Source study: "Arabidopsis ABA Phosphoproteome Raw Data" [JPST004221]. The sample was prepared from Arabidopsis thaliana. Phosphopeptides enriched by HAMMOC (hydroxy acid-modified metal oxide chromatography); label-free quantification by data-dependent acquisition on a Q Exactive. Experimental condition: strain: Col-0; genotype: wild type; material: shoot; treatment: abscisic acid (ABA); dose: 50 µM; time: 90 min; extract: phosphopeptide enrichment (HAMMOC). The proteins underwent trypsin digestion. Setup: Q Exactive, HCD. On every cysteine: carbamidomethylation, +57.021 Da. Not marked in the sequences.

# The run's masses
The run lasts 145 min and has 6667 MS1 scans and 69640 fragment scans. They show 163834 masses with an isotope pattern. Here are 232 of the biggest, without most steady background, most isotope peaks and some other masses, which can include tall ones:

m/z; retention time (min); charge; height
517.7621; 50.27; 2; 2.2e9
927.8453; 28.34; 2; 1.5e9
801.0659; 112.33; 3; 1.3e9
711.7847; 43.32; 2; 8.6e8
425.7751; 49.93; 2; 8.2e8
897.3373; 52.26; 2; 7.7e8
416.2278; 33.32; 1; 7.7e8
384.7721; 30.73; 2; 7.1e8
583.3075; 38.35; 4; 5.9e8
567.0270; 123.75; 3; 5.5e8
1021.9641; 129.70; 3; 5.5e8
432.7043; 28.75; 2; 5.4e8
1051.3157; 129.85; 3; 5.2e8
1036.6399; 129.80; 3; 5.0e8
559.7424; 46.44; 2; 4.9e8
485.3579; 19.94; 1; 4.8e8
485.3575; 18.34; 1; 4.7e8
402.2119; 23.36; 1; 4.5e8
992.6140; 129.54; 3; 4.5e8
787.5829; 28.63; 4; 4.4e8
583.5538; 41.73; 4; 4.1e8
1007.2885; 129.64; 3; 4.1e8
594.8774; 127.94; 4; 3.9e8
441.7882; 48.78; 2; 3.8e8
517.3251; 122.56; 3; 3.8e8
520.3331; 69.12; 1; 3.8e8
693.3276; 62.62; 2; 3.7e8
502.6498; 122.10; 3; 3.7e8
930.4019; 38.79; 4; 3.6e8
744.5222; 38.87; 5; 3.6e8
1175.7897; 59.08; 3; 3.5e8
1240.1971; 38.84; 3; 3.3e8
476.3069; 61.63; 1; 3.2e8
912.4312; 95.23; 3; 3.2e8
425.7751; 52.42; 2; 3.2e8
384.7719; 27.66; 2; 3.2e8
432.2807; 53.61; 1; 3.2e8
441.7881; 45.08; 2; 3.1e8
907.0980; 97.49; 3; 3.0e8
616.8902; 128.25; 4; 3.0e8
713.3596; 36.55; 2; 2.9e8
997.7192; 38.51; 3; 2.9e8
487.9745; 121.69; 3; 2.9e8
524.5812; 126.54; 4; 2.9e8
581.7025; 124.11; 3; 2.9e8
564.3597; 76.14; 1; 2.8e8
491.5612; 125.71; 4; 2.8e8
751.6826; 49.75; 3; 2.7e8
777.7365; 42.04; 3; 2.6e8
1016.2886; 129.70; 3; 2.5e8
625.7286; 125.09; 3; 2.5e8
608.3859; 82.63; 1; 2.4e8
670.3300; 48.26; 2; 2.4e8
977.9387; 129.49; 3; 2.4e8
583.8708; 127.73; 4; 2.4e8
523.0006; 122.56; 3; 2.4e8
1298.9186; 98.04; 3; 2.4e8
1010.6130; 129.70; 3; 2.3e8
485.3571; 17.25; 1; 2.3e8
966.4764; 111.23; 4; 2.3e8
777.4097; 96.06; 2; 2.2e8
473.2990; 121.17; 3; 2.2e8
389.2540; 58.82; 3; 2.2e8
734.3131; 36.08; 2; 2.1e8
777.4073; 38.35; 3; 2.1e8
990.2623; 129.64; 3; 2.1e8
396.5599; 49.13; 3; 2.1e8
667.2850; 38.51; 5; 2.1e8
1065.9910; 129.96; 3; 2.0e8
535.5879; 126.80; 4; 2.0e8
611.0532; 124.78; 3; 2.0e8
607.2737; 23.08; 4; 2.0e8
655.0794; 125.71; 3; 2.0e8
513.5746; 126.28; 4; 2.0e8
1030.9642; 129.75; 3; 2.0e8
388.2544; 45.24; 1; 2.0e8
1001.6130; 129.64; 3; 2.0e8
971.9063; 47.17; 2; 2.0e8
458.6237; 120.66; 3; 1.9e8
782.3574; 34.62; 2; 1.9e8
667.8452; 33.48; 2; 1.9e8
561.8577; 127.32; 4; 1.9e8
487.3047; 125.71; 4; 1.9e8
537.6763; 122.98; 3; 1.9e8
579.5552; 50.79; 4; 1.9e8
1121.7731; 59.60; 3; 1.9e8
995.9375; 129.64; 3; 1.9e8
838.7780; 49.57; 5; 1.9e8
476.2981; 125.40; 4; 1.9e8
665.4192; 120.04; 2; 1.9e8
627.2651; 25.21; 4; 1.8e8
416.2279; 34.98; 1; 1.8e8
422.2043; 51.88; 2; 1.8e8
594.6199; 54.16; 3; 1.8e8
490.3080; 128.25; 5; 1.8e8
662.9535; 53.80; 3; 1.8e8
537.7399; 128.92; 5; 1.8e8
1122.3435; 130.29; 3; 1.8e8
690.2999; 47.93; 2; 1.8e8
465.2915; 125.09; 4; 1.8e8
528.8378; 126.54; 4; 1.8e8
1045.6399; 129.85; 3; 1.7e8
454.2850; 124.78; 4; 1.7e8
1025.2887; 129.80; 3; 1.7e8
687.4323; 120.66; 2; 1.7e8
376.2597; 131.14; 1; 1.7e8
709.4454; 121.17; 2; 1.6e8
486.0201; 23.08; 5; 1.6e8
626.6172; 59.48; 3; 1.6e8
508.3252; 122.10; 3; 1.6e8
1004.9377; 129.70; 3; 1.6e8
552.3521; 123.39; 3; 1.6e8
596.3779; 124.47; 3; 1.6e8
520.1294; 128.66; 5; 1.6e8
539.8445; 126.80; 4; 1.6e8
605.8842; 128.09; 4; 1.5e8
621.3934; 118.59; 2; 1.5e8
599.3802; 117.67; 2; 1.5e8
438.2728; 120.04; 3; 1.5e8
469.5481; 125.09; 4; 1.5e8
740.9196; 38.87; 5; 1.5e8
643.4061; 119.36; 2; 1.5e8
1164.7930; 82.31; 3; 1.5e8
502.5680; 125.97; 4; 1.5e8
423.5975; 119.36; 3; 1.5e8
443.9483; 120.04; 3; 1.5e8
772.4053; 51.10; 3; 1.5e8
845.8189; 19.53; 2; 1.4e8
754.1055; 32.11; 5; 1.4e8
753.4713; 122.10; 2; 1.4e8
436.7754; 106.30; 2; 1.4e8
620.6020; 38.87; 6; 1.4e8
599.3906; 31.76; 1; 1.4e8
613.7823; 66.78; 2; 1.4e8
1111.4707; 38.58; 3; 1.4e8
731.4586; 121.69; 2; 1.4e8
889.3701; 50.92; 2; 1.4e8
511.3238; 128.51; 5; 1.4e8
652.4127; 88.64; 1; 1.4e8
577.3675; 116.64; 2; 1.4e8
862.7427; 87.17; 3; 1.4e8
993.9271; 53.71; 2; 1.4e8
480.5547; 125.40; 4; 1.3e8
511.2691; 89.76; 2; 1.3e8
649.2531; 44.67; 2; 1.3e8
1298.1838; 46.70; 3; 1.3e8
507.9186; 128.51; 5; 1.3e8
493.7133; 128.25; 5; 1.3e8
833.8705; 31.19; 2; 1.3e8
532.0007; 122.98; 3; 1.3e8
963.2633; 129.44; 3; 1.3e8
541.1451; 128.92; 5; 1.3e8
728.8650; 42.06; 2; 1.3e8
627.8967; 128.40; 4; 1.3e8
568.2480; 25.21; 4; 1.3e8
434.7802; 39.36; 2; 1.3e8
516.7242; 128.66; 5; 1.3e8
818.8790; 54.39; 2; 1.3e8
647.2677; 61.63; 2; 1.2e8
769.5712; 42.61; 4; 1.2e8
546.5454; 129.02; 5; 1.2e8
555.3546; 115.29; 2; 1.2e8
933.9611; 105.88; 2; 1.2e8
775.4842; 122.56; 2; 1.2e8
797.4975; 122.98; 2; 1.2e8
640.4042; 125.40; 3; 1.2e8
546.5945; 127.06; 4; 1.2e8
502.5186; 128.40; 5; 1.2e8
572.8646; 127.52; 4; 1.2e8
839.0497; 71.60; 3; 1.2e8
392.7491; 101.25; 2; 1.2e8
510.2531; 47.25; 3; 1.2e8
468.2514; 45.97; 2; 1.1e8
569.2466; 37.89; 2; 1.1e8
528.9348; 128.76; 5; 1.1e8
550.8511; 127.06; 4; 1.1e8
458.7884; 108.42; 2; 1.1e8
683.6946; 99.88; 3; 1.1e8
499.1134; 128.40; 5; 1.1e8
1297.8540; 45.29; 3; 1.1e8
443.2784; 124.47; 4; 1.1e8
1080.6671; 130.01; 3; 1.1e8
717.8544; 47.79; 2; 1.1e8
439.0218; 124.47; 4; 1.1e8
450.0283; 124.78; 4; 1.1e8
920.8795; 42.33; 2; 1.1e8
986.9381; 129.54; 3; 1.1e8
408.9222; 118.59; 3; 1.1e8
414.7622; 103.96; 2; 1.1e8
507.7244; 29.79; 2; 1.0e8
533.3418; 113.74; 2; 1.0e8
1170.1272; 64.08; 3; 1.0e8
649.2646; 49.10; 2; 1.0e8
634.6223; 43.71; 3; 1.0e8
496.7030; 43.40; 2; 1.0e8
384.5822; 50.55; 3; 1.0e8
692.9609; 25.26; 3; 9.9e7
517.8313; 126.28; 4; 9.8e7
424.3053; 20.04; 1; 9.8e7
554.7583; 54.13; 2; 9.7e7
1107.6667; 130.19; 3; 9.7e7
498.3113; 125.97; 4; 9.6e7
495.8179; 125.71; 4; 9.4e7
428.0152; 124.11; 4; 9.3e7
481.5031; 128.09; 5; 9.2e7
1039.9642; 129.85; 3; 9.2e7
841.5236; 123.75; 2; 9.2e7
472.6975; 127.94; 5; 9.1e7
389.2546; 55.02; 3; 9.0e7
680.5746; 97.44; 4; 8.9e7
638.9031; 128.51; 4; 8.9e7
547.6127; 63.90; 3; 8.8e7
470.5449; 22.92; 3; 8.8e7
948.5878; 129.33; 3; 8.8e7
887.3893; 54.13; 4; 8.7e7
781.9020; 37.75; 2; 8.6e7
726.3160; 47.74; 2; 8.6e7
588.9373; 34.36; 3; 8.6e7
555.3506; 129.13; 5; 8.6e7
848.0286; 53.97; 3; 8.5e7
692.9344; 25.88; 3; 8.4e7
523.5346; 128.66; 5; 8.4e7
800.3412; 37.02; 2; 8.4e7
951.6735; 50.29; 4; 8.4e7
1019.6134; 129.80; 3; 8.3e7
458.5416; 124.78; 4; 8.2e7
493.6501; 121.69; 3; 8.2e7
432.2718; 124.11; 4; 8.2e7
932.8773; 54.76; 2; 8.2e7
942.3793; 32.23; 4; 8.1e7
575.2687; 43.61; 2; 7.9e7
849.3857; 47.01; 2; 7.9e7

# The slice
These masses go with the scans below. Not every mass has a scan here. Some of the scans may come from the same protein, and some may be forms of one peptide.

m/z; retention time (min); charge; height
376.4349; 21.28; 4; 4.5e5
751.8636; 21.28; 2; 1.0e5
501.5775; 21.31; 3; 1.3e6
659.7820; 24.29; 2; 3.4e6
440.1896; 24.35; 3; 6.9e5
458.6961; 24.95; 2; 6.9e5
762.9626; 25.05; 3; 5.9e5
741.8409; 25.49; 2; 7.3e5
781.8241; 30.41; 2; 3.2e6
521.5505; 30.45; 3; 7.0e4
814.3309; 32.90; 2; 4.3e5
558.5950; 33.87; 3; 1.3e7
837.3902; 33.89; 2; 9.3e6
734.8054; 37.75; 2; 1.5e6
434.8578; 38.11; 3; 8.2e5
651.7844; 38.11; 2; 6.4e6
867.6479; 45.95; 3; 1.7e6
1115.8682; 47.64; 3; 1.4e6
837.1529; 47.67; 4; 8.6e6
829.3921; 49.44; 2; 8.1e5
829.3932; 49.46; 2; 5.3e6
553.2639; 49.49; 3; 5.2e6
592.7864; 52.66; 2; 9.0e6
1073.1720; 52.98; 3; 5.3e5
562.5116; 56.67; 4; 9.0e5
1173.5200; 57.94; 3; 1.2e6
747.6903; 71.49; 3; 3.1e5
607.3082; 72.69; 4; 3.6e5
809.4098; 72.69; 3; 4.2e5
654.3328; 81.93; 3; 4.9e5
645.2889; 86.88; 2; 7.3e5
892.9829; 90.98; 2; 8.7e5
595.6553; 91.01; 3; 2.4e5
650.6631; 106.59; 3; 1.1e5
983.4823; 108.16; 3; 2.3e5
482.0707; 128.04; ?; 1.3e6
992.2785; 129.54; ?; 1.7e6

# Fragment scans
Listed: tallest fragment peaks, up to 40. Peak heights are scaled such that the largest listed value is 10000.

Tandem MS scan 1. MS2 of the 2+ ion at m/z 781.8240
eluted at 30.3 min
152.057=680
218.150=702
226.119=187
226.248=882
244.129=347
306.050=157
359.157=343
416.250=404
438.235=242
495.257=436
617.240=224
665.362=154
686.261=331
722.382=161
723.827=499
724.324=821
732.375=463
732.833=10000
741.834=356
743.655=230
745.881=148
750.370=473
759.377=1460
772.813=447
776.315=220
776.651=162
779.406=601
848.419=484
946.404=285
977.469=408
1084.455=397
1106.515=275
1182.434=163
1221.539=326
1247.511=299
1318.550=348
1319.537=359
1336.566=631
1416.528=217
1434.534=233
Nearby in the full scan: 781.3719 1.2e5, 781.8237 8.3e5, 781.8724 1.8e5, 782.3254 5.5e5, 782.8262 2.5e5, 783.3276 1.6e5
What each peak is: 218.15 is y2 +AK | 438.24 is y4 +GY | 495.26 is y5 +G | 665.36 is y7 +GL | 722.38 is y8 +G | 779.41 is y9 +G | 946.40 is y10 +S(ph) | 1434.53 is y14 | 244.13 is b2 +KD | 359.16 is b3 +D | 617.24 is b5 +EE | 1182.43 is b12 | 1416.53 is b14 +YA | 848.42 is y10-H3PO4 | 977.47 is y11-H3PO4 | 1106.52 is y12-H3PO4 | 1221.54 is y13-H3PO4 | 1336.57 is y14-H3PO4 | 226.12 is b2-H2O | 686.26 is b6-H3PO4 | 1084.46 is b12-H3PO4 | 1247.51 is b13-H3PO4 | 1318.55 is b14-H3PO4 | 732.83 is precursor-H3PO4++ | 772.81 is precursor-H2O++
Likeliest peptide: KDDEES(ph)GGGLGGYAK (99%)
From: hypothetical protein (AT9943_LOCUS1187, A0A7G2DQK5)

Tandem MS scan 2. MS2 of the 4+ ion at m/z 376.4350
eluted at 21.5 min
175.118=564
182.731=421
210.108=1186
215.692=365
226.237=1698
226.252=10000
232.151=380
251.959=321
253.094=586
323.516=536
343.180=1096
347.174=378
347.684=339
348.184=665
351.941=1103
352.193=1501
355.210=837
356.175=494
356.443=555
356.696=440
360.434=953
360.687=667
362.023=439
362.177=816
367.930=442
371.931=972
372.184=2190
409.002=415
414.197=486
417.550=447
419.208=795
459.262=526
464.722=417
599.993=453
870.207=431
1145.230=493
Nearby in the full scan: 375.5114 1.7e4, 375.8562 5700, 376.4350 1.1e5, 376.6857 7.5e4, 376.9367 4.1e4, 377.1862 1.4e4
What each peak is: 175.12 is y1 +R | 419.21 is y3 +PM(ox) | 210.11 is y3++ | 414.20 is y6++ +LKS(ph) | 464.72 is y7++ +T | 417.55 is y10+++ +KPP | 253.09 is b2 +DH | 459.26 is b8++ | 362.18 is b9+++ +S(ph) | 355.21 is y3-CH4SO | 351.94 is precursor-H3PO4++++ | 360.43 is precursor-CH4SO++++ | 371.93 is precursor-H2O++++ | 352.19 is precursor-H3PO4++++ M+1 | 360.69 is precursor-CH4SO++++ M+1
Likeliest peptide: DHKPPTLKS(ph)PM(ox)R (98%)
From: hypothetical protein (AT9943_LOCUS1187, A0A7G2DQK5)

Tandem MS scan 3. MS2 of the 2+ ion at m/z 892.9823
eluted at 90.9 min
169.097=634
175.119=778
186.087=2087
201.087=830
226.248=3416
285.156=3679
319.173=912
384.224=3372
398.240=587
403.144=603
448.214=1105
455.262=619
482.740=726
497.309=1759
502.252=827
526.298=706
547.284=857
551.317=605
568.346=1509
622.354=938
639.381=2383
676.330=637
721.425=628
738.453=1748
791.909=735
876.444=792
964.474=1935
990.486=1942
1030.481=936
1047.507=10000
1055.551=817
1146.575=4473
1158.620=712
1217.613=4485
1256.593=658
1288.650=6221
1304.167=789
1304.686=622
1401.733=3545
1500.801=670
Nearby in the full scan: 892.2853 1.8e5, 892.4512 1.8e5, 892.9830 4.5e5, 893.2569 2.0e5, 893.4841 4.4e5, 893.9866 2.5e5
What each peak is: 175.12 is y1 +R | 319.17 is y3 +GS | 448.21 is y4 +E | 547.28 is y5 +V | 676.33 is y6 +E | 876.44 is y8 +SL | 990.49 is y9 +N | 1047.51 is y10 +G | 1146.58 is y11 +V | 1217.61 is y12 +A | 1288.65 is y13 +A | 1401.73 is y14 +I | 1500.80 is y15 +V | 186.09 is b2 +AN | 285.16 is b3 +V | 384.22 is b4 +V | 497.31 is b5 +I | 568.35 is b6 +A | 639.38 is b7 +A | 738.45 is b8 +V | 1030.48 is y10-NH3 | 551.32 is b6-NH3 | 622.35 is b7-NH3 | 721.43 is b8-NH3
Likeliest peptide: ANVVIAAVGNSLEVEGSR (99%)
From: Protein DJ-1 homolog A (DJ1A, Q9FPF0)

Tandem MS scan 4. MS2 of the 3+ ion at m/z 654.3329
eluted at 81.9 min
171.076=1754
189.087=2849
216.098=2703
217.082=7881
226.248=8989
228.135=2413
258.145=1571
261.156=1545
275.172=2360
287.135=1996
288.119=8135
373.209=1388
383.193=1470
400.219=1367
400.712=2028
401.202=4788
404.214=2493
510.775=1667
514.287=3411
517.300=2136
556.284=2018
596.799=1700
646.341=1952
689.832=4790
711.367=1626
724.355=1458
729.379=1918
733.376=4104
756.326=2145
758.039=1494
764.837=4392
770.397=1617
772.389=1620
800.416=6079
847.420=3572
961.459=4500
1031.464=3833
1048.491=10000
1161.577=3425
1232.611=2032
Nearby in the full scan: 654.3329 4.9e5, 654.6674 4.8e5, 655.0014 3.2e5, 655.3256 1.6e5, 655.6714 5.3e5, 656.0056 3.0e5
What each peak is: 275.17 is y2 +QK | 404.21 is y3 +E | 517.30 is y4 +L | 646.34 is y5 +E | 733.38 is y6 +S | 847.42 is y7 +N | 961.46 is y8 +N | 1048.49 is y9 +S | 1161.58 is y10 +L | 1232.61 is y11 +A | 724.36 is y13++ +SQ | 217.08 is b2 +TD | 288.12 is b3 +A | 401.20 is b4 +L | 514.29 is b5 +L | 729.38 is b7 +SQ | 800.42 is b8 +A | 258.15 is y2-NH3 | 1031.46 is y9-NH3 | 772.39 is y14-NH3++ | 383.19 is b4-H2O | 711.37 is b7-H2O | 189.09 is a2 | 373.21 is a4 | 216.10 is internal SQ | 287.14 is internal SQA | 400.22 is internal LSQA
Likeliest peptide: TDALLSQALSNNSELEQK (99%)
From: Early endosome antigen (PICC, F4ISU2)

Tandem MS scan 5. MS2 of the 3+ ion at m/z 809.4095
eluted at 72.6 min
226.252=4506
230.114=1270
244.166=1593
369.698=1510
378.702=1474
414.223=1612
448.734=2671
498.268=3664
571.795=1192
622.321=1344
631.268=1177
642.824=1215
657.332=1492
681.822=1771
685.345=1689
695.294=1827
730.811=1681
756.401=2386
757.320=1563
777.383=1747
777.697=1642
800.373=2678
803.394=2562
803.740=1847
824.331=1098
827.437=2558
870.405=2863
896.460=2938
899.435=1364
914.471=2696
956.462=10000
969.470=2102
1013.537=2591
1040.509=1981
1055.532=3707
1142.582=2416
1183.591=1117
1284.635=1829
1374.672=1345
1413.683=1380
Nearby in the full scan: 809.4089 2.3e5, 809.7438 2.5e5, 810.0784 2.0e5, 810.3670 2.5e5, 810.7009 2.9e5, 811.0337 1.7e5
What each peak is: 685.35 is y6 | 800.37 is y7 +D | 899.44 is y8 +V | 956.46 is y9 +G | 1055.53 is y10 +V | 1183.59 is y11 +Q | 1284.64 is y12 +T | 642.82 is y12++ | 1413.68 is y13 +E | 657.33 is b7 | 756.40 is b8 +V | 378.70 is b8++ | 827.44 is b9 +A | 414.22 is b9++ | 914.47 is b10 +S | 1013.54 is b11 +V | 1142.58 is b12 +E | 571.80 is b12++ | 622.32 is b13++ +T | 369.70 is b8-H2O++ | 896.46 is b10-H2O | 448.73 is b10-H2O++ | 498.27 is b11-H2O++ | 803.74 is precursor-NH3+++ | 230.11 is internal TQ
Likeliest peptide: RGGADVTVASVETQVGVDACHGIK (99%)
From: Protein DJ-1 homolog A (DJ1A, Q9FPF0)

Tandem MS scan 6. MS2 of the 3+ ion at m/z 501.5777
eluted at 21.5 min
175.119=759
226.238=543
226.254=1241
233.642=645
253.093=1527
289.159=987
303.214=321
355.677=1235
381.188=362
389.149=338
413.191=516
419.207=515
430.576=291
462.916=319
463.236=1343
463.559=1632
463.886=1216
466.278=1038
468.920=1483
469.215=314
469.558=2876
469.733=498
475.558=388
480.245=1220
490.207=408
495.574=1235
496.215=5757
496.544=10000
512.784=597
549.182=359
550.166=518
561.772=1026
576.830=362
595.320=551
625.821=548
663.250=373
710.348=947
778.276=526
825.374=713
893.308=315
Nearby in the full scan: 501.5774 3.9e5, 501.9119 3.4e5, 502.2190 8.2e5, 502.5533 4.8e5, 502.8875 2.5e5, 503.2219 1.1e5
The same neutral mass as scan 2, in a different charge state and at about the same time. Shared peaks include that scan's b2, y1 and y3.
What each peak is: 175.12 is y1 +R | 419.21 is y3 +PM(ox) | 561.77 is y9++ | 625.82 is y10++ +K | 463.24 is y11+++ +H | 253.09 is b2 +DH | 381.19 is b3 +K | 512.78 is y9-H3PO4++ | 576.83 is y10-H3PO4++ | 468.92 is precursor-H3PO4+++ | 480.25 is precursor-CH4SO+++ | 495.57 is precursor-H2O+++
Likeliest peptide: DHKPPTLKS(ph)PM(ox)R (85%)
From: hypothetical protein (AT9943_LOCUS1187, A0A7G2DQK5)

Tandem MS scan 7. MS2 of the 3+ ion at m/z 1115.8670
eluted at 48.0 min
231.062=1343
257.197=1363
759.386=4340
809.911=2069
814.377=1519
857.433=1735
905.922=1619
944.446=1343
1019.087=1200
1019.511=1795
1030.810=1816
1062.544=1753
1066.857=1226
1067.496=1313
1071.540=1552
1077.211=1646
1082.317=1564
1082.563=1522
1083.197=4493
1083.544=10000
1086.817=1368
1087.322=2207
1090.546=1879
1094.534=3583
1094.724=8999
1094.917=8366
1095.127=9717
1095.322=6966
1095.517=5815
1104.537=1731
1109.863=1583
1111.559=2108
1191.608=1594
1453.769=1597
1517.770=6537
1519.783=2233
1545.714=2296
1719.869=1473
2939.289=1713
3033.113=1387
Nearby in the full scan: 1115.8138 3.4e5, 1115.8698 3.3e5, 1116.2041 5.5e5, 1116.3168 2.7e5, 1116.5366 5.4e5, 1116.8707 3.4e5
What each peak is: 1019.51 is y9 | 1090.55 is y10 +A | 1191.61 is y11 +T | 1517.77 is y14 +PTQ | 759.39 is y14++ | 809.91 is y15++ +T | 1719.87 is y16 +T | 257.20 is b2 +KK | 1095.52 is b10 | 1453.77 is y14-CH4SO | 905.92 is b18-H2O++ | 1083.20 is precursor-H3PO4+++ | 1094.53 is precursor-CH4SO+++ | 1109.86 is precursor-H2O+++
Likeliest peptide: KKPEAS(ph)LSSSSSSGNVTTPTQTASTSHLM(ox)TVK (15%); KKPEASLS(ph)SSSSSGNVTTPTQTASTSHLM(ox)TVK (15%); KKPEASLSS(ph)SSSSGNVTTPTQTASTSHLM(ox)TVK (15%); KKPEASLSSS(ph)SSSGNVTTPTQTASTSHLM(ox)TVK (10%)
From: Early endosome antigen (PICC, F4ISU2), if the peptide is right

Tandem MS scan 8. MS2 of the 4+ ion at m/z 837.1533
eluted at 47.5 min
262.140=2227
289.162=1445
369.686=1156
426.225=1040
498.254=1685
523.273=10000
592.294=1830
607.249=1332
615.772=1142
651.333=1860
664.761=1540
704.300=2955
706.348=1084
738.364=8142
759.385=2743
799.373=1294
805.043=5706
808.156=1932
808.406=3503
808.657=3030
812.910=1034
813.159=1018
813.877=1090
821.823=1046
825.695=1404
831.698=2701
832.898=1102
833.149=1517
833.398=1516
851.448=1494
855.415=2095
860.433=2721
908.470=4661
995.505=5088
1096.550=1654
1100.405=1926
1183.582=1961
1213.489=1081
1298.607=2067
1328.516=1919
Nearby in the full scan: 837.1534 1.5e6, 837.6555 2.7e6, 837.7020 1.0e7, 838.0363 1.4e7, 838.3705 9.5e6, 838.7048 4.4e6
What each peak is: 759.39 is y14++ | 860.43 is y16++ +TT | 995.51 is y19++ +GNV | 813.88 is b16++ | 651.33 is y12-H2O++ | 704.30 is b6-NH3 | 832.90 is precursor-NH3++++ | 833.15 is precursor-NH3++++ M+1 | 833.40 is precursor-NH3++++ M+2
Likeliest peptide: KKPEAS(ph)LSSSSSSGNVTTPTQTASTSHLM(ox)TVK (15%); KKPEASLS(ph)SSSSSGNVTTPTQTASTSHLM(ox)TVK (10%); KKPEASLSS(ph)SSSSGNVTTPTQTASTSHLM(ox)TVK (10%); KKPEASLSSSS(ph)SSGNVTTPTQTASTSHLM(ox)TVK (5%)
From: Early endosome antigen (PICC, F4ISU2), if the peptide is right

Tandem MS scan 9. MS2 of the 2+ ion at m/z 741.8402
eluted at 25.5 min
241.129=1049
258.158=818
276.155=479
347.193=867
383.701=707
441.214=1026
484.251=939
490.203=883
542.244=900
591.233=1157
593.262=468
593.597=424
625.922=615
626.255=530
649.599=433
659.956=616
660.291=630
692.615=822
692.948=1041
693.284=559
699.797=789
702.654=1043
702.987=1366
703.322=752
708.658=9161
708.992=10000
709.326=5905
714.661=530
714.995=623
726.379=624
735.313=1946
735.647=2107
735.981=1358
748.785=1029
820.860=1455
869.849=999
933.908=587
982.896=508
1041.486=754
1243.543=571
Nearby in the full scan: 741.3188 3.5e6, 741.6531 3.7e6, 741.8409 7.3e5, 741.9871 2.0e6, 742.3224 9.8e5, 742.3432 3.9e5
What each peak is: -
Likeliest peptide: KDDEESGGGLGGYAK (60%)
From: hypothetical protein (AT9943_LOCUS1187, A0A7G2DQK5), if the peptide is right

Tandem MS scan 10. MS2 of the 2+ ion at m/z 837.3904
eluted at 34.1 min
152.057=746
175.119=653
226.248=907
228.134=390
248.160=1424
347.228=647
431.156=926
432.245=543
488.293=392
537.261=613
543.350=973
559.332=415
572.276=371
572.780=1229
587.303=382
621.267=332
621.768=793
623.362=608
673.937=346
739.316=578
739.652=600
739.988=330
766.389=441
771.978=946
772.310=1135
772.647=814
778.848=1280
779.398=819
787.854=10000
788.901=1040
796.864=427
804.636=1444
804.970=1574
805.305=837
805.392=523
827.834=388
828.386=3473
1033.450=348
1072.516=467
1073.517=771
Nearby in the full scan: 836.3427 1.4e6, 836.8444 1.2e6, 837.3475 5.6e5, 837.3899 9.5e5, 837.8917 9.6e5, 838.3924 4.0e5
What each peak is: 248.16 is y2 +TK | 347.23 is y3 +V | 543.35 is y5 +PV | 587.30 is b5 | 1033.45 is b9-H3PO4 | 805.39 is precursor-CH4SO++ | 828.39 is precursor-H2O++
Likeliest peptide: ESEKIEM(ox)TS(ph)PVVTK (80%); ESEKIEM(ox)T(ph)SPVVTK (10%)
From: SOUL heme-binding family protein (SOUL-1, F4IRX7)

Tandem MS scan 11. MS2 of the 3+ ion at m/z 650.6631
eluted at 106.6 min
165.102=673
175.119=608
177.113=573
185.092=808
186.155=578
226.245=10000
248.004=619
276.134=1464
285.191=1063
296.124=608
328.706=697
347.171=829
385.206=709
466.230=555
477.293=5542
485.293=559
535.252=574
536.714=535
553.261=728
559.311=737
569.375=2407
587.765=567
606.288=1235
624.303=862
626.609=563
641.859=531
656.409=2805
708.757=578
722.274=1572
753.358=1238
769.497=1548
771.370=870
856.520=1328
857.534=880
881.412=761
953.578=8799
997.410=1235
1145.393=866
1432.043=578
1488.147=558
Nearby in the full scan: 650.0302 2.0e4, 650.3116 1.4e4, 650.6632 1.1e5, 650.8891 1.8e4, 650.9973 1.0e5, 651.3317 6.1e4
What each peak is: 175.12 is y1 +R | 569.38 is y5 | 285.19 is y5++ | 656.41 is y6 +S | 328.71 is y6++ | 769.50 is y7 +L | 856.52 is y8 +S | 953.58 is y9 +P | 477.29 is y9++ | 722.27 is b7 | 997.41 is b9 +FQ | 641.86 is y12-NH3++ | 553.26 is b6-H3PO4 | 624.30 is b7-H3PO4 | 771.37 is b8-H3PO4 | 185.09 is internal PS | 276.13 is internal FQ | 347.17 is internal AFQ | 385.21 is internal PSLS
Likeliest peptide: ASS(ph)PEVAFQPSLSPLAIR (75%); AS(ph)SPEVAFQPSLSPLAIR (25%)
From: DNA-directed RNA polymerase III subunit RPC4 (At4g25180, A0A178UX81)

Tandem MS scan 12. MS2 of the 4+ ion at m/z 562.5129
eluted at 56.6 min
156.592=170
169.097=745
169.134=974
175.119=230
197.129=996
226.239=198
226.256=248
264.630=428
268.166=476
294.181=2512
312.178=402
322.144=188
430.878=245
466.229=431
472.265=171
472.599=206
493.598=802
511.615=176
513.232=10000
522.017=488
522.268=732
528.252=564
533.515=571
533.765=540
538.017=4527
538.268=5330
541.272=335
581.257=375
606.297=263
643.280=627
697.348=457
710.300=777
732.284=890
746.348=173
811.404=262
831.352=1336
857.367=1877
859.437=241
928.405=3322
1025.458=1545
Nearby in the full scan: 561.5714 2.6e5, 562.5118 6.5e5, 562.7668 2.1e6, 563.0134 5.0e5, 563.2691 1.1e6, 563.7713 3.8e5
What each peak is: 175.12 is y1 +R | 312.18 is y2 +H | 156.59 is y2++ | 528.25 is y4 +SE | 264.63 is y4++ | 643.28 is y5 +D | 322.14 is y5++ | 746.35 is b6 | 859.44 is b7 +L | 606.30 is b10++ +HQS | 697.35 is b12-H3PO4++ | 811.40 is b14-H3PO4++ | 538.02 is precursor-H3PO4++++ | 538.27 is precursor-H3PO4++++ M+1
Likeliest peptide: RM(ox)ELEALHQSLS(ph)IDSEHR (80%); RM(ox)ELEALHQS(ph)LSIDSEHR (10%)
From: Early endosome antigen (PICC, F4ISU2)
Apparently also in the isolation window: VPAFEDGDFK [z=2] - 197.13 is b2 | 268.17 is b3 | 294.18 is y2 | 466.23 is y4 | 581.26 is y5 | 710.30 is y6 | 831.35 is b8 | 857.37 is y7 | 928.41 is y8 | 1025.46 is y9

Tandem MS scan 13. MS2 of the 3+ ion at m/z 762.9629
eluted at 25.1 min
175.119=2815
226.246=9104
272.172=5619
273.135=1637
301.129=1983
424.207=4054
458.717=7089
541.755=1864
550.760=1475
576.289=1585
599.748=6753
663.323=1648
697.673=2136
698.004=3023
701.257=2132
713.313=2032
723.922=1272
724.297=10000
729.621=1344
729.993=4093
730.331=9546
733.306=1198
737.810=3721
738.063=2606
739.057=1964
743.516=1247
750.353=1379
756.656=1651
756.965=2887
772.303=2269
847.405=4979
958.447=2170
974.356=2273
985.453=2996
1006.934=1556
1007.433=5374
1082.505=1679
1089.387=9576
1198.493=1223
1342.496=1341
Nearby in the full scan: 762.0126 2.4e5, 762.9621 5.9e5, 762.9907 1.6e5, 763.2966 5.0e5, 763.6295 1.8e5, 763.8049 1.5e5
What each peak is: 175.12 is y1 +R | 576.29 is y4 +TYH | 663.32 is y5 +S | 750.35 is y6 +S | 847.41 is y7 +P | 424.21 is y7++ | 1198.49 is y10 +PSS(ph) | 599.75 is y10++ | 301.13 is b2 +HY | 701.26 is b6 | 772.30 is b7 +A | 974.36 is b9 +SD | 1089.39 is b10 +D | 458.72 is y8-H3PO4++ | 550.76 is y10-H3PO4++ | 1342.50 is b13-H3PO4 | 273.14 is a2 | 756.97 is precursor-H2O+++
Likeliest peptide: HYGDNNASDDPSS(ph)PSSTYHR (90%); HYGDNNASDDPS(ph)SPSSTYHR (10%)
From: Kinesin-like protein KIN-4B (KIN4B, Q94LW7)

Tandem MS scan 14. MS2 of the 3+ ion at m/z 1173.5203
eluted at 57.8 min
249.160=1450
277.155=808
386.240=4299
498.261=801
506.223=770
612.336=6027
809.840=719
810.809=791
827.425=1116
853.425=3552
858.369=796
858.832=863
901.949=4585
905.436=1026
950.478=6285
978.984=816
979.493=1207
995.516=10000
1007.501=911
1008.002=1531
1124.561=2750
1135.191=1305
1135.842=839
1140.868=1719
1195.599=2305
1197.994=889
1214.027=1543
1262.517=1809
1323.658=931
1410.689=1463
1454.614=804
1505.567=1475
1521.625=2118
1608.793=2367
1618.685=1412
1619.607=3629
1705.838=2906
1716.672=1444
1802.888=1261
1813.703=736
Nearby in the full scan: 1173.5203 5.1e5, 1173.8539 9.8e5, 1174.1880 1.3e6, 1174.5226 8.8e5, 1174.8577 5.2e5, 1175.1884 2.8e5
What each peak is: 386.24 is y4 | 612.34 is y6 +PE | 827.43 is y8 +SQ | 995.52 is y10 +PA | 498.26 is y10++ | 1124.56 is y11 +E | 1195.60 is y12 +A | 1323.66 is y13 +Q | 1410.69 is y14 +S | 1608.79 is y16 +PT | 1705.84 is y17 +P | 853.43 is y17++ | 1802.89 is y18 +P | 901.95 is y18++ | 950.48 is y19++ +P | 978.98 is y20++ +G | 1007.50 is y21++ +G | 277.16 is b2 +YL | 506.22 is b4 +ND | 1505.57 is b13 | 1619.61 is b15 +GG | 1716.67 is b16 +P | 858.83 is b16++ | 1813.70 is b17 +P | 1197.99 is b23++ | 1262.52 is b24++ +E | 1521.63 is b15-H3PO4 | 1618.69 is b16-H3PO4 | 809.84 is b16-H3PO4++ | 858.37 is b17-H3PO4++ | 249.16 is a2 | 1140.87 is precursor-H3PO4+++ | 979.49 is y20++ M+1 | 1008.00 is y21++ M+1
Likeliest peptide: YLNDYES(ph)SHSTGAGGPPPPTSQAEPASQPEPAAK (25%); YLNDYESSHS(ph)TGAGGPPPPTSQAEPASQPEPAAK (25%); YLNDYESS(ph)HSTGAGGPPPPTSQAEPASQPEPAAK (25%); YLNDYESSHST(ph)GAGGPPPPTSQAEPASQPEPAAK (10%)
From: hypothetical protein (AT9943_LOCUS1187, A0A7G2DQK5)

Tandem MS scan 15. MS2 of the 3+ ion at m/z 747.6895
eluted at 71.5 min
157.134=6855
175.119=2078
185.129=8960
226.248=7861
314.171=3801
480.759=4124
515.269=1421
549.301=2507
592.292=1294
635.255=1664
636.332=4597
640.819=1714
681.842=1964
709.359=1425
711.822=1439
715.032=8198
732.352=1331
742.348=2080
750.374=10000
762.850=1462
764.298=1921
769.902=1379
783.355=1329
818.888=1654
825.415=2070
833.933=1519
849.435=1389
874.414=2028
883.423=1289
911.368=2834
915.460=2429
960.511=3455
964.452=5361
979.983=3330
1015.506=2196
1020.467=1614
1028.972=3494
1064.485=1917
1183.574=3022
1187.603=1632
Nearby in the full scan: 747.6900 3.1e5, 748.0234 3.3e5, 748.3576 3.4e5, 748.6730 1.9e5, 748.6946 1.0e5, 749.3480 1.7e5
What each peak is: 175.12 is y1 +R | 549.30 is y5 | 636.33 is y6 +S | 750.37 is y7 +N | 960.51 is y9 +PL | 480.76 is y9++ | 711.82 is y13++ | 818.89 is y15++ +LT | 964.45 is y17++ +YQ | 1028.97 is y18++ +E | 1064.49 is y19++ +A | 185.13 is b2 +LA | 314.17 is b3 +E | 515.27 is y10-H3PO4++ | 1187.60 is y12-H3PO4 | 769.90 is y15-H3PO4++ | 833.93 is y16-H3PO4++ | 915.46 is y17-H3PO4++ | 979.98 is y18-H3PO4++ | 1020.47 is y18-NH3++ | 1015.51 is y19-H3PO4++ | 1183.57 is b11-H3PO4 | 592.29 is b11-H3PO4++ | 640.82 is b12-H3PO4++ | 157.13 is a2 | 715.03 is precursor-H3PO4+++
Likeliest peptide: LAEYQLTHSAS(ph)PLNSSSSLR (90%); LAEYQLTHS(ph)ASPLNSSSSLR (5%)
From: AT3G13000 protein (MGH6.15, Q56W79)

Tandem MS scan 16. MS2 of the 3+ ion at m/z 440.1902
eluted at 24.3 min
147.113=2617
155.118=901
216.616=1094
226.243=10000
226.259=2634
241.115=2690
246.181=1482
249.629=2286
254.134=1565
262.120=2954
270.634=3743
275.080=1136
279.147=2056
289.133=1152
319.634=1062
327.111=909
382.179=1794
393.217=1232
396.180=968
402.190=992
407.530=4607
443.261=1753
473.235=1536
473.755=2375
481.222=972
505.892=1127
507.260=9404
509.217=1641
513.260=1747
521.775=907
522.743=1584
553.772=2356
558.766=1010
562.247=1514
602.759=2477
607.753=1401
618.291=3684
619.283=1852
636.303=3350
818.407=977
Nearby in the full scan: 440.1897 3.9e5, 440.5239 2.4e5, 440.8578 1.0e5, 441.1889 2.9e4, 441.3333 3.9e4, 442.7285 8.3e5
What each peak is: 147.11 is y1 +K | 246.18 is y2 +V | 393.22 is y3 +M(ox) | 507.26 is y4 +N | 254.13 is y4++ | 636.30 is y5 +E | 522.74 is y8++ +KS(ph)L | 602.76 is y9++ +C | 275.08 is b2 +NC | 443.26 is y4-CH4SO | 618.29 is y5-H2O | 818.41 is y7-H3PO4 | 473.76 is y8-H3PO4++ | 553.77 is y9-H3PO4++ | 407.53 is precursor-H3PO4+++ | 289.13 is internal CK
Likeliest peptide: NCKS(ph)LENM(ox)VK (99%)
From: Protein DJ-1 homolog A (DJ1A, Q9FPF0)

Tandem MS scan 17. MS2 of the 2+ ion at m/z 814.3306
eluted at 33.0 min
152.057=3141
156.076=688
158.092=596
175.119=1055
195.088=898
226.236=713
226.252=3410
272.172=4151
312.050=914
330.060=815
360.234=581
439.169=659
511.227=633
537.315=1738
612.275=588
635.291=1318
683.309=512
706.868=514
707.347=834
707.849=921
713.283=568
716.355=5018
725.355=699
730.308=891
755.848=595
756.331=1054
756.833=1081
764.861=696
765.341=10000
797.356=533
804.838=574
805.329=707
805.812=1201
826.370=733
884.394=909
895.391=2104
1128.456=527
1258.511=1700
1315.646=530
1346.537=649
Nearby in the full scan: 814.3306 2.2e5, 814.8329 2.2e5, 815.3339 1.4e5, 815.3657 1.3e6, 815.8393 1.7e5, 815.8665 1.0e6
What each peak is: 175.12 is y1 +R | 272.17 is y2 +P | 439.17 is y3 +S(ph) | 635.29 is y5 +PV | 713.28 is b7 | 826.37 is b8 +L | 158.09 is y1-NH3 | 537.32 is y5-H3PO4 | 895.39 is b9-H3PO4 | 1258.51 is b12-H3PO4 | 765.34 is precursor-H3PO4++ | 805.33 is precursor-H2O++ | 805.81 is precursor-NH3++
Likeliest peptide: ASSNESHLS(ph)PVS(ph)PR (90%)
From: AT3G13000 protein (MGH6.15, Q56W79)

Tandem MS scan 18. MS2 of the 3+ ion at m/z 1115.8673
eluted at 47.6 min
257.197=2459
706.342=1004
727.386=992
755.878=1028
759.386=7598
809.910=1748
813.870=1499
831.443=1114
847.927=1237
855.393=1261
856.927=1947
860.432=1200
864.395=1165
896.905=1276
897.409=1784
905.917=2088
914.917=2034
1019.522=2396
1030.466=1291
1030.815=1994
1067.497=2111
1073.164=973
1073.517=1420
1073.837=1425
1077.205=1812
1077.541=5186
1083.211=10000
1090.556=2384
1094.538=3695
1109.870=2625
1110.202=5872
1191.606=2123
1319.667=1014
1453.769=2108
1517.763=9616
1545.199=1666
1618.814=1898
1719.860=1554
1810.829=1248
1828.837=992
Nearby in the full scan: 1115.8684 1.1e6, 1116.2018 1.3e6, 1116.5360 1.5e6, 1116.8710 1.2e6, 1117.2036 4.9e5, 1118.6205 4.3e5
What each peak is: 831.44 is y7 | 1019.52 is y9 +ST | 1090.56 is y10 +A | 1191.61 is y11 +T | 1319.67 is y12 +Q | 1517.76 is y14 +PT | 759.39 is y14++ | 1618.81 is y15 +T | 809.91 is y15++ | 1719.86 is y16 +T | 860.43 is y16++ | 1545.20 is y30++ | 1030.47 is y30+++ | 1073.16 is y31+++ +K | 257.20 is b2 +KK | 813.87 is b16++ | 864.40 is b17++ +T | 1828.84 is b18 +T | 914.92 is b18++ | 727.39 is y6-NH3 | 1453.77 is y14-CH4SO | 855.39 is b17-H2O++ | 1810.83 is b18-H2O | 905.92 is b18-H2O++ | 1083.21 is precursor-H3PO4+++ | 1094.54 is precursor-CH4SO+++ | 1109.87 is precursor-H2O+++ | 1110.20 is precursor-NH3+++
Likeliest peptide: KKPEASLSSSSSS(ph)GNVTTPTQTASTSHLM(ox)TVK (15%); KKPEASLSSSSS(ph)SGNVTTPTQTASTSHLM(ox)TVK (15%); KKPEAS(ph)LSSSSSSGNVTTPTQTASTSHLM(ox)TVK (15%); KKPEASLS(ph)SSSSSGNVTTPTQTASTSHLM(ox)TVK (15%)
From: Early endosome antigen (PICC, F4ISU2), if the peptide is right

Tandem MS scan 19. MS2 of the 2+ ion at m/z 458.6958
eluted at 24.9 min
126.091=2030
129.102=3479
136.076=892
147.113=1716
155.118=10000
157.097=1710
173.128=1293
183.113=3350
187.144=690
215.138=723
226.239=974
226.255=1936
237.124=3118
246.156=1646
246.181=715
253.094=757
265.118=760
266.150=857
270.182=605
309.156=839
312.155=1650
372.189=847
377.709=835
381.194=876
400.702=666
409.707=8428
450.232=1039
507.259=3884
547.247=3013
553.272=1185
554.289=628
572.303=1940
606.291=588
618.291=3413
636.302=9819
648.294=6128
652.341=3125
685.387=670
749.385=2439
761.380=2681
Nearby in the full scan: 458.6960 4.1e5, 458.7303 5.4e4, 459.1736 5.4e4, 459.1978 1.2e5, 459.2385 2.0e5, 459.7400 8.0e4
Relative to scan 16, the neutral mass is about 402.17 Da lighter. Shared peaks include scan 16's y1, y2, y4 and y5.
What each peak is: 147.11 is y1 +K | 246.18 is y2 +V | 507.26 is y4 +NM(ox) | 636.30 is y5 +E | 749.39 is y6 +L | 129.10 is y1-H2O | 572.30 is y5-CH4SO | 618.29 is y5-H2O | 685.39 is y6-CH4SO | 183.11 is b2-H3PO4 | 312.16 is b3-H3PO4 | 253.09 is a2 | 409.71 is precursor-H3PO4++
Likeliest peptide: S(ph)LENM(ox)VK (99%)
From: Protein DJ-1 homolog A (DJ1A, Q9FPF0)
Apparently also in the isolation window: GVLTGEDAR [z=2] - 157.10 is b2 | 246.16 is y2 | 270.18 is b3 | 547.25 is y5 | 648.29 is y6 | 761.38 is y7

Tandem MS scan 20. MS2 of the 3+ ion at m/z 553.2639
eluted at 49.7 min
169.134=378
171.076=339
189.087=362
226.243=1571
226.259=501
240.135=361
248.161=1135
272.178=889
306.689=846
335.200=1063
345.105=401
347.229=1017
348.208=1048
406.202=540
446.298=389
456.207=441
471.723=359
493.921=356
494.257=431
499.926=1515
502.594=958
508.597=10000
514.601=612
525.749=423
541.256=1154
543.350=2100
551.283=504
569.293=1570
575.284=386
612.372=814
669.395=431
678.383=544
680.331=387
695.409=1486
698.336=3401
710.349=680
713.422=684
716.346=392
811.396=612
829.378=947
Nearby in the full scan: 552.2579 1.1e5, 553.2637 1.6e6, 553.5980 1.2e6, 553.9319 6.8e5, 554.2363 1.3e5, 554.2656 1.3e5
What each peak is: 248.16 is y2 +TK | 347.23 is y3 +V | 446.30 is y4 +V | 543.35 is y5 +P | 272.18 is y5++ | 710.35 is y6 +S(ph) | 811.40 is y7 +T | 406.20 is y7++ | 471.72 is y8++ +M | 716.35 is b6 | 612.37 is y6-H3PO4 | 306.69 is y6-H3PO4++ | 713.42 is y7-H3PO4 | 456.21 is b4-H2O | 569.29 is b5-H2O | 698.34 is b6-H2O | 829.38 is b7-H2O | 189.09 is a2
Likeliest peptide: ESEKIEMTS(ph)PVVTK (99%)
From: SOUL heme-binding family protein (SOUL-1, F4IRX7)

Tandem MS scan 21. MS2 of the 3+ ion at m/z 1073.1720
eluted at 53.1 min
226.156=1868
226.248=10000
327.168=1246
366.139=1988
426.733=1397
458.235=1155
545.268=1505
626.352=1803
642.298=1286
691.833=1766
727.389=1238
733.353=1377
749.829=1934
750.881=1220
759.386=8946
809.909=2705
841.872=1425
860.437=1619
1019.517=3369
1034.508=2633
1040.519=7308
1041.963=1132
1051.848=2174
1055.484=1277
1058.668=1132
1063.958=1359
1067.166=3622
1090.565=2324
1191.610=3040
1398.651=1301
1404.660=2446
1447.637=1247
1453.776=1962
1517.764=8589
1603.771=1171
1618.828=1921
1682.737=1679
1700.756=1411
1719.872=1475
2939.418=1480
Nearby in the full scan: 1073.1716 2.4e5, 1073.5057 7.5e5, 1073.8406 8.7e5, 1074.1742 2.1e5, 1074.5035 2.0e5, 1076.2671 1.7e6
What each peak is: 1019.52 is y9 | 1090.57 is y10 +A | 1191.61 is y11 +T | 1517.76 is y14 +PTQ | 759.39 is y14++ | 1618.83 is y15 +T | 809.91 is y15++ | 1719.87 is y16 +T | 860.44 is y16++ | 226.16 is b2 +KP | 626.35 is b6 | 749.83 is b15++ | 1700.76 is b17 +TT | 727.39 is y6-NH3 | 458.24 is y8-NH3++ | 1453.78 is y14-CH4SO | 750.88 is y14-NH3++ | 1682.74 is b17-H2O | 841.87 is b17-H2O++ | 1055.48 is b21-H2O++ | 1040.52 is precursor-H3PO4+++ | 1051.85 is precursor-CH4SO+++ | 1067.17 is precursor-H2O+++ | 327.17 is internal PTQ
Likeliest peptide: KPEASLSSS(ph)SSSGNVTTPTQTASTSHLM(ox)TVK (15%); KPEASLS(ph)SSSSSGNVTTPTQTASTSHLM(ox)TVK (15%); KPEASLSS(ph)SSSSGNVTTPTQTASTSHLM(ox)TVK (15%); KPEASLSSSS(ph)SSGNVTTPTQTASTSHLM(ox)TVK (15%)
From: Early endosome antigen (PICC, F4ISU2), if the peptide is right

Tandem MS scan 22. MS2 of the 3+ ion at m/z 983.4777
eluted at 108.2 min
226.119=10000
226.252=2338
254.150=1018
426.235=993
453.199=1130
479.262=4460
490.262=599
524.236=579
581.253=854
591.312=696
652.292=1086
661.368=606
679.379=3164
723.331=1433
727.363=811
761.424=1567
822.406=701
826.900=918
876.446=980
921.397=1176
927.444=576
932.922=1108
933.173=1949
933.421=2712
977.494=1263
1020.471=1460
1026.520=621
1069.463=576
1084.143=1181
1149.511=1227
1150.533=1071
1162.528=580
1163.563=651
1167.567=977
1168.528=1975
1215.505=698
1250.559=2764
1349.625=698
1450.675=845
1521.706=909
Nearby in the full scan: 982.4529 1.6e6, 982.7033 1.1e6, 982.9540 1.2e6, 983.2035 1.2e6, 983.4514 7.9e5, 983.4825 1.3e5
What each peak is: 921.40 is y7 | 1020.47 is y8 +V | 1149.51 is y9 +E | 1250.56 is y10 +T | 1349.63 is y11 +V | 1450.68 is y12 +T | 1521.71 is y13 +A | 727.36 is b7 | 927.44 is b9 +AE | 1026.52 is b10 +V
Likeliest peptide: EALEANVAEVTSNVATVTEVCNELEEK (90%)
From: Early endosome antigen (PICC, F4ISU2)

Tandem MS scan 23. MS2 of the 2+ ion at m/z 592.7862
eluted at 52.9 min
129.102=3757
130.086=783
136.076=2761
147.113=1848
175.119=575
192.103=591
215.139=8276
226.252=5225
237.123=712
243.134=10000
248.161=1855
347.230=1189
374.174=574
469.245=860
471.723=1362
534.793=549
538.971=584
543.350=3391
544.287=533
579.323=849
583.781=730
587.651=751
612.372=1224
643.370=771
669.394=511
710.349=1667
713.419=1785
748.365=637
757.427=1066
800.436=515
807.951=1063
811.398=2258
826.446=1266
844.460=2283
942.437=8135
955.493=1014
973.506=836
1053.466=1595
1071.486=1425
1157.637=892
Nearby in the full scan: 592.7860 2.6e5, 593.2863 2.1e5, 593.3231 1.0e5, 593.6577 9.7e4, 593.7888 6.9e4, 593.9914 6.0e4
Against scan 20, the neutral mass is about 473.21 Da lighter. Recurring here: that scan's y2, y3, y5, y6, y7 and y8++. Shifted by that mass: that scan's b6 to 243.13 (b2 here).
What each peak is: 147.11 is y1 +K | 248.16 is y2 +T | 347.23 is y3 +V | 543.35 is y5 +PV | 710.35 is y6 +S(ph) | 811.40 is y7 +T | 942.44 is y8 +M | 471.72 is y8++ | 1071.49 is y9 +E | 243.13 is b2 +IE | 374.17 is b3 +M | 129.10 is y1-H2O | 130.09 is y1-NH3 | 612.37 is y6-H3PO4 | 713.42 is y7-H3PO4 | 844.46 is y8-H3PO4 | 973.51 is y9-H3PO4 | 1053.47 is y9-H2O | 215.14 is a2 | 583.78 is precursor-H2O++
Likeliest peptide: IEMTS(ph)PVVTK (99%)
From: SOUL heme-binding family protein (SOUL-1, F4IRX7)

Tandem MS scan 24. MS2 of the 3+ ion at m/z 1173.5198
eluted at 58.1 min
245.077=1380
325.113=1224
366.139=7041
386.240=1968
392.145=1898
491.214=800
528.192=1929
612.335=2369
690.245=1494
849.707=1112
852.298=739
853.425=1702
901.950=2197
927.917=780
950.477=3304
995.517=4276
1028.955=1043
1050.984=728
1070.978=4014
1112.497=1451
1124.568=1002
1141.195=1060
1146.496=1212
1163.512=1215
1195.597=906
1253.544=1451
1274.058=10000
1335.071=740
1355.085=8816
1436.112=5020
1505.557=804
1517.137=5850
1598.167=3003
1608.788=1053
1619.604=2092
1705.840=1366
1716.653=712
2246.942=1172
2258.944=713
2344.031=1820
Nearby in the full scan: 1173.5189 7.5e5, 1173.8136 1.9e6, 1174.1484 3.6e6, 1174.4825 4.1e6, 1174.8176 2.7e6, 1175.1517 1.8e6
What each peak is: 386.24 is y4 | 612.34 is y6 +PE | 995.52 is y10 | 1124.57 is y11 +E | 1195.60 is y12 +A | 1608.79 is y16 | 1705.84 is y17 +P | 853.43 is y17++ | 901.95 is y18++ +P | 950.48 is y19++ +P | 1505.56 is b13 | 1619.60 is b15 +GG | 1716.65 is b16 +P
Likeliest peptide: YLNDY(ph)ESSHSTGAGGPPPPTSQAEPASQPEPAAK (35%); YLNDYES(ph)SHSTGAGGPPPPTSQAEPASQPEPAAK (15%); YLNDYESSHS(ph)TGAGGPPPPTSQAEPASQPEPAAK (15%); YLNDYESS(ph)HSTGAGGPPPPTSQAEPASQPEPAAK (15%)
From: hypothetical protein (AT9943_LOCUS1187, A0A7G2DQK5), if the peptide is right

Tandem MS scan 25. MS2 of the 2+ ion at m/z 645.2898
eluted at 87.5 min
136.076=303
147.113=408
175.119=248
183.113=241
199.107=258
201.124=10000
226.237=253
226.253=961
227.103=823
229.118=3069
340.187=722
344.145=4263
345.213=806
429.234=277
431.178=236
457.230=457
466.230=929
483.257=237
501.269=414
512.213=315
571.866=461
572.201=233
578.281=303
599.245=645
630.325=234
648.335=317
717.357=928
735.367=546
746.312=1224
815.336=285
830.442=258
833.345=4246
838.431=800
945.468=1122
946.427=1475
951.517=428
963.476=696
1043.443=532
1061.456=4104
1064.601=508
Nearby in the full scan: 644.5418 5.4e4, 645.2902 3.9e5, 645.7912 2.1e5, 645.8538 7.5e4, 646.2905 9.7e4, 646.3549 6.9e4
What each peak is: 147.11 is y1 +K | 345.21 is y3 +PT | 512.21 is y4 +S(ph) | 599.25 is y5 +S | 746.31 is y6 +F | 833.35 is y7 +S | 946.43 is y8 +L | 1061.46 is y9 +D | 229.12 is b2 +DI | 344.15 is b3 +D | 457.23 is b4 +L | 501.27 is y5-H3PO4 | 648.34 is y6-H3PO4 | 735.37 is y7-H3PO4 | 815.34 is y7-H2O | 963.48 is y9-H3PO4 | 1043.44 is y9-H2O | 201.12 is a2 | 429.23 is a4 | 199.11 is internal PT
Likeliest peptide: DIDLSFSS(ph)PTK (95%)
From: Early endosome antigen (PICC, F4ISU2)

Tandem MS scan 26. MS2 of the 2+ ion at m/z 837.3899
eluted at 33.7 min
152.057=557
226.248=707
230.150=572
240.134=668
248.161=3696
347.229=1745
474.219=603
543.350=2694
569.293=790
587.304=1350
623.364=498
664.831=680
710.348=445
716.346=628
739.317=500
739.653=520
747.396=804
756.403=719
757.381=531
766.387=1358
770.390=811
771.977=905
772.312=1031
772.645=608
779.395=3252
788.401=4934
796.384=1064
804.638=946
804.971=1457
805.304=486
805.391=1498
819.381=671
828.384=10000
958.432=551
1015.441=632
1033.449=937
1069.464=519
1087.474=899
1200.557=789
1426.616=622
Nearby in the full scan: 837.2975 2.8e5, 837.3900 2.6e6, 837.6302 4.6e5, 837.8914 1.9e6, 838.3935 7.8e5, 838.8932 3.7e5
Relative to scan 20, the neutral mass is about 16.00 Da heavier. Recurring here: that scan's b6, y2, y3, y5 and y6.
What each peak is: 248.16 is y2 +TK | 347.23 is y3 +V | 543.35 is y5 +PV | 710.35 is y6 +S(ph) | 958.43 is y8 +M(ox)T | 1087.47 is y9 +E | 1200.56 is y10 +I | 664.83 is y11++ +K | 474.22 is b4 | 587.30 is b5 +I | 716.35 is b6 +E | 1426.62 is b12 | 230.15 is y2-H2O | 1069.46 is y9-H2O | 569.29 is b5-H2O | 1033.45 is b9-H3PO4 | 788.40 is precursor-H3PO4++ | 805.39 is precursor-CH4SO++ | 828.38 is precursor-H2O++
Likeliest peptide: ESEKIEM(ox)TS(ph)PVVTK (98%)
From: SOUL heme-binding family protein (SOUL-1, F4IRX7)

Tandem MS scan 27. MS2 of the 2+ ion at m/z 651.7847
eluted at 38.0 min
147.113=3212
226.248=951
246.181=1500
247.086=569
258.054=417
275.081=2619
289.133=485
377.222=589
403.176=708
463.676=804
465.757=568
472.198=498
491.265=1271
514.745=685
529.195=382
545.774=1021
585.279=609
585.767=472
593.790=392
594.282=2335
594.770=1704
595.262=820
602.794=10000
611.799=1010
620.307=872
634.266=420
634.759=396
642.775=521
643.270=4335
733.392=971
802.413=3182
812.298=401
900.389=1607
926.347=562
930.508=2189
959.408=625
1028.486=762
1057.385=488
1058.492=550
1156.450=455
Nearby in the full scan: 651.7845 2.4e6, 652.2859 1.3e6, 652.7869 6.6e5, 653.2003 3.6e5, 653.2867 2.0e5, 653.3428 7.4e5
Against scan 16, the neutral mass is about 15.99 Da lighter. The peaks in common include that scan's b2, y1 and y2. Shifted by that mass, divided by the ion's charge: that scan's y3 to 377.22, y4 to 491.27, y5 to 620.31, y8++ to 514.75.
What each peak is: 147.11 is y1 +K | 246.18 is y2 +V | 377.22 is y3 +M | 491.27 is y4 +N | 620.31 is y5 +E | 733.39 is y6 +L | 900.39 is y7 +S(ph) | 1028.49 is y8 +K | 514.75 is y8++ | 275.08 is b2 +NC | 403.18 is b3 +K | 812.30 is b6 +S(ph)LE | 926.35 is b7 +N | 463.68 is b7++ | 1057.39 is b8 +M | 529.20 is b8++ | 1156.45 is b9 +V | 802.41 is y7-H3PO4 | 930.51 is y8-H3PO4 | 465.76 is y8-H3PO4++ | 545.77 is y9-H3PO4++ | 258.05 is b2-NH3 | 472.20 is b4-H3PO4 | 585.28 is b5-H3PO4 | 959.41 is b8-H3PO4 | 247.09 is a2 | 602.79 is precursor-H3PO4++ | 642.78 is precursor-H2O++ | 643.27 is precursor-NH3++ | 289.13 is internal CK
Likeliest peptide: NCKS(ph)LENMVK (99%)
From: Protein DJ-1 homolog A (DJ1A, Q9FPF0)

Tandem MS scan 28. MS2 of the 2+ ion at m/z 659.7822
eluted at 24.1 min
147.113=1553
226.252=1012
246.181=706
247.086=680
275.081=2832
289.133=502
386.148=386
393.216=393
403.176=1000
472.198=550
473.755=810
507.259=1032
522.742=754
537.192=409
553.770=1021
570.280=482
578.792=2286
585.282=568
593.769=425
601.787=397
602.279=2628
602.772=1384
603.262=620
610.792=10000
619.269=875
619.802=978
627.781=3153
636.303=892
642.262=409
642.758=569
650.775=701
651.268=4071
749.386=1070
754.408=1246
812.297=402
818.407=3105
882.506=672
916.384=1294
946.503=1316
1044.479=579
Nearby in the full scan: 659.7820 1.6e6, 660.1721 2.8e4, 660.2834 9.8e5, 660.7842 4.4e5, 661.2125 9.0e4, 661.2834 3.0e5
The same neutral mass as scan 16, in a different charge state and at about the same time. Shared peaks include scan 16's b2, y1, y2, y3, y4, y5 and y8++.
What each peak is: 147.11 is y1 +K | 246.18 is y2 +V | 393.22 is y3 +M(ox) | 507.26 is y4 +N | 636.30 is y5 +E | 749.39 is y6 +L | 916.38 is y7 +S(ph) | 1044.48 is y8 +K | 522.74 is y8++ | 275.08 is b2 +NC | 403.18 is b3 +K | 812.30 is b6 +S(ph)LE | 537.19 is b8++ +NM(ox) | 619.27 is y5-NH3 | 818.41 is y7-H3PO4 | 946.50 is y8-H3PO4 | 473.76 is y8-H3PO4++ | 553.77 is y9-H3PO4++ | 386.15 is b3-NH3 | 472.20 is b4-H3PO4 | 585.28 is b5-H3PO4 | 247.09 is a2 | 610.79 is precursor-H3PO4++ | 627.78 is precursor-CH4SO++ | 650.78 is precursor-H2O++ | 651.27 is precursor-NH3++ | 289.13 is internal CK
Likeliest peptide: NCKS(ph)LENM(ox)VK (99%)
From: Protein DJ-1 homolog A (DJ1A, Q9FPF0)

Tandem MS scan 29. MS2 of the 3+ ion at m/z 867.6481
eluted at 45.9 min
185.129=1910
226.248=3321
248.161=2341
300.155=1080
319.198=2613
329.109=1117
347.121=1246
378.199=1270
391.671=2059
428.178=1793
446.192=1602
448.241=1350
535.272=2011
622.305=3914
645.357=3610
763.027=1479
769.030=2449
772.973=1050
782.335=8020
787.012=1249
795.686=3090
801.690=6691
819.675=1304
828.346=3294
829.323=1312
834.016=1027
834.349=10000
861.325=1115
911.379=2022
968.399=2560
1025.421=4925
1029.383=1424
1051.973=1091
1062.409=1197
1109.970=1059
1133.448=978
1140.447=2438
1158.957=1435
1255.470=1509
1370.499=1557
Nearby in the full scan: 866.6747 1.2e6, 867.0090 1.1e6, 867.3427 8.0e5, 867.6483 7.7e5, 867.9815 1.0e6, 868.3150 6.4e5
What each peak is: 248.16 is y2 +TK | 319.20 is y3 +A | 448.24 is y4 +E | 535.27 is y5 +S | 622.31 is y6 +S | 782.34 is y7 +C | 391.67 is y7++ | 911.38 is y8 +E | 968.40 is y9 +G | 1025.42 is y10 +G | 1140.45 is y11 +D | 1255.47 is y12 +D | 1370.50 is y13 +D | 347.12 is b4 | 446.19 is b5 +V | 1029.38 is y22-H3PO4++ | 329.11 is b4-H2O | 428.18 is b5-H2O | 1062.41 is b13-H3PO4 | 1133.45 is b14-H3PO4
Likeliest peptide: GSDSVFS(ph)GGDGGGADDDGGECSSEATK (98%)
From: TraB family protein (AXX17_At1g04680, A0A178W1Q7)

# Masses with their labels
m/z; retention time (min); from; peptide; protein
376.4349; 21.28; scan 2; DHKPPTLKS(ph)PM(ox)R; hypothetical protein (A0A7G2DQK5)
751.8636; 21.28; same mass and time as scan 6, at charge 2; DHKPPTLKS(ph)PM(ox)R; hypothetical protein (A0A7G2DQK5)
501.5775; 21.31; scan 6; DHKPPTLKS(ph)PM(ox)R; hypothetical protein (A0A7G2DQK5)
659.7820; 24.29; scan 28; NCKS(ph)LENM(ox)VK; DJ1A
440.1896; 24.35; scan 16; NCKS(ph)LENM(ox)VK; DJ1A
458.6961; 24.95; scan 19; S(ph)LENM(ox)VK; DJ1A
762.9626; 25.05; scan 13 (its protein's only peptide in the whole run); HYGDNNASDDPSS(ph)PSSTYHR (site uncertain); KIN4B (rests on one peptide)
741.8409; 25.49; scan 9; KDDEESGGGLGGYAK (uncertain); hypothetical protein (A0A7G2DQK5), if the peptide is right
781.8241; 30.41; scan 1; KDDEES(ph)GGGLGGYAK; hypothetical protein (A0A7G2DQK5)
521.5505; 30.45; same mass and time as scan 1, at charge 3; KDDEES(ph)GGGLGGYAK; hypothetical protein (A0A7G2DQK5)
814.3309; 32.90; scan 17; ASSNESHLS(ph)PVS(ph)PR; MGH6.15
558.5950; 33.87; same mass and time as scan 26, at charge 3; ESEKIEM(ox)TS(ph)PVVTK; SOUL-1
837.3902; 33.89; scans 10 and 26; ESEKIEM(ox)TS(ph)PVVTK; SOUL-1
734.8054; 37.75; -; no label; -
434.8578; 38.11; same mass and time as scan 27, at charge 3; NCKS(ph)LENMVK; DJ1A
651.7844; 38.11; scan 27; NCKS(ph)LENMVK; DJ1A
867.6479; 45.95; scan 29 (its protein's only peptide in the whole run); GSDSVFS(ph)GGDGGGADDDGGECSSEATK; TraB family protein (A0A178W1Q7) (rests on one peptide)
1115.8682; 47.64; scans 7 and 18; KKPEAS(ph)LSSSSSSGNVTTPTQTASTSHLM(ox)TVK (only a guess); PICC, if the peptide is right
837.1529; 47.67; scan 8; KKPEAS(ph)LSSSSSSGNVTTPTQTASTSHLM(ox)TVK (only a guess); PICC, if the peptide is right
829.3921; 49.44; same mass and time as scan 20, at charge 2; ESEKIEMTS(ph)PVVTK; SOUL-1
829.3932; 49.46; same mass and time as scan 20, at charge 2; ESEKIEMTS(ph)PVVTK; SOUL-1
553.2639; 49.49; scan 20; ESEKIEMTS(ph)PVVTK; SOUL-1
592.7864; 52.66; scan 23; IEMTS(ph)PVVTK; SOUL-1
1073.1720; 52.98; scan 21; KPEASLSSS(ph)SSSGNVTTPTQTASTSHLM(ox)TVK (only a guess); PICC, if the peptide is right
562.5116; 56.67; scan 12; RM(ox)ELEALHQSLS(ph)IDSEHR (site uncertain); PICC
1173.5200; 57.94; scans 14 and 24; YLNDY(ph)ESSHSTGAGGPPPPTSQAEPASQPEPAAK (only a guess); hypothetical protein (A0A7G2DQK5), if the peptide is right
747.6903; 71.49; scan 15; LAEYQLTHSAS(ph)PLNSSSSLR (site uncertain); MGH6.15
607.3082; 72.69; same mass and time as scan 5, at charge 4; RGGADVTVASVETQVGVDACHGIK; DJ1A
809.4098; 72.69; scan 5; RGGADVTVASVETQVGVDACHGIK; DJ1A
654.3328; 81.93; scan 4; TDALLSQALSNNSELEQK; PICC
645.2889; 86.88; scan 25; DIDLSFSS(ph)PTK; PICC
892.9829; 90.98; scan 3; ANVVIAAVGNSLEVEGSR; DJ1A
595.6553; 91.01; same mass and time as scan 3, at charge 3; ANVVIAAVGNSLEVEGSR; DJ1A
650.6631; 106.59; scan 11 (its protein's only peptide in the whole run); ASS(ph)PEVAFQPSLSPLAIR (site uncertain); DNA-directed RNA polymerase III subunit RPC4 (A0A178UX81) (rests on one peptide)
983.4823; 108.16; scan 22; EALEANVAEVTSNVATVTEVCNELEEK; PICC
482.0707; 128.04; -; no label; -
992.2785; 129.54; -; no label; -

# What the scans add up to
- Scans 1, 2, 6 and 14: 3 peptides of hypothetical protein (AT9943_LOCUS1187, A0A7G2DQK5). These scans cover residues 121-132 and 422-470 of its 477 residues. Scans 9 and 24 may belong here too.
- Scans 3, 5, 16, 19, 27 and 28: 4 peptides of Protein DJ-1 homolog A (DJ1A, Q9FPF0). These scans cover residues 30-53, 85-94 and 239-256 of its 392 residues.
- Scans 4, 12, 22 and 25: 4 peptides of Early endosome antigen (PICC, F4ISU2). These scans cover residues 399-425, 436-453, 790-807 and 1267-1277 of its 1333 residues. Scans 7, 8, 18 and 21 may belong here too.
- Scans 10, 20, 23 and 26: 2 peptides of SOUL heme-binding family protein (SOUL-1, F4IRX7). These scans cover residues 128-141 of its 246 residues.
- Scans 15 and 17: 2 peptides of AT3G13000 protein (MGH6.15, Q56W79). These scans cover residues 131-150 and 253-266 of its 582 residues.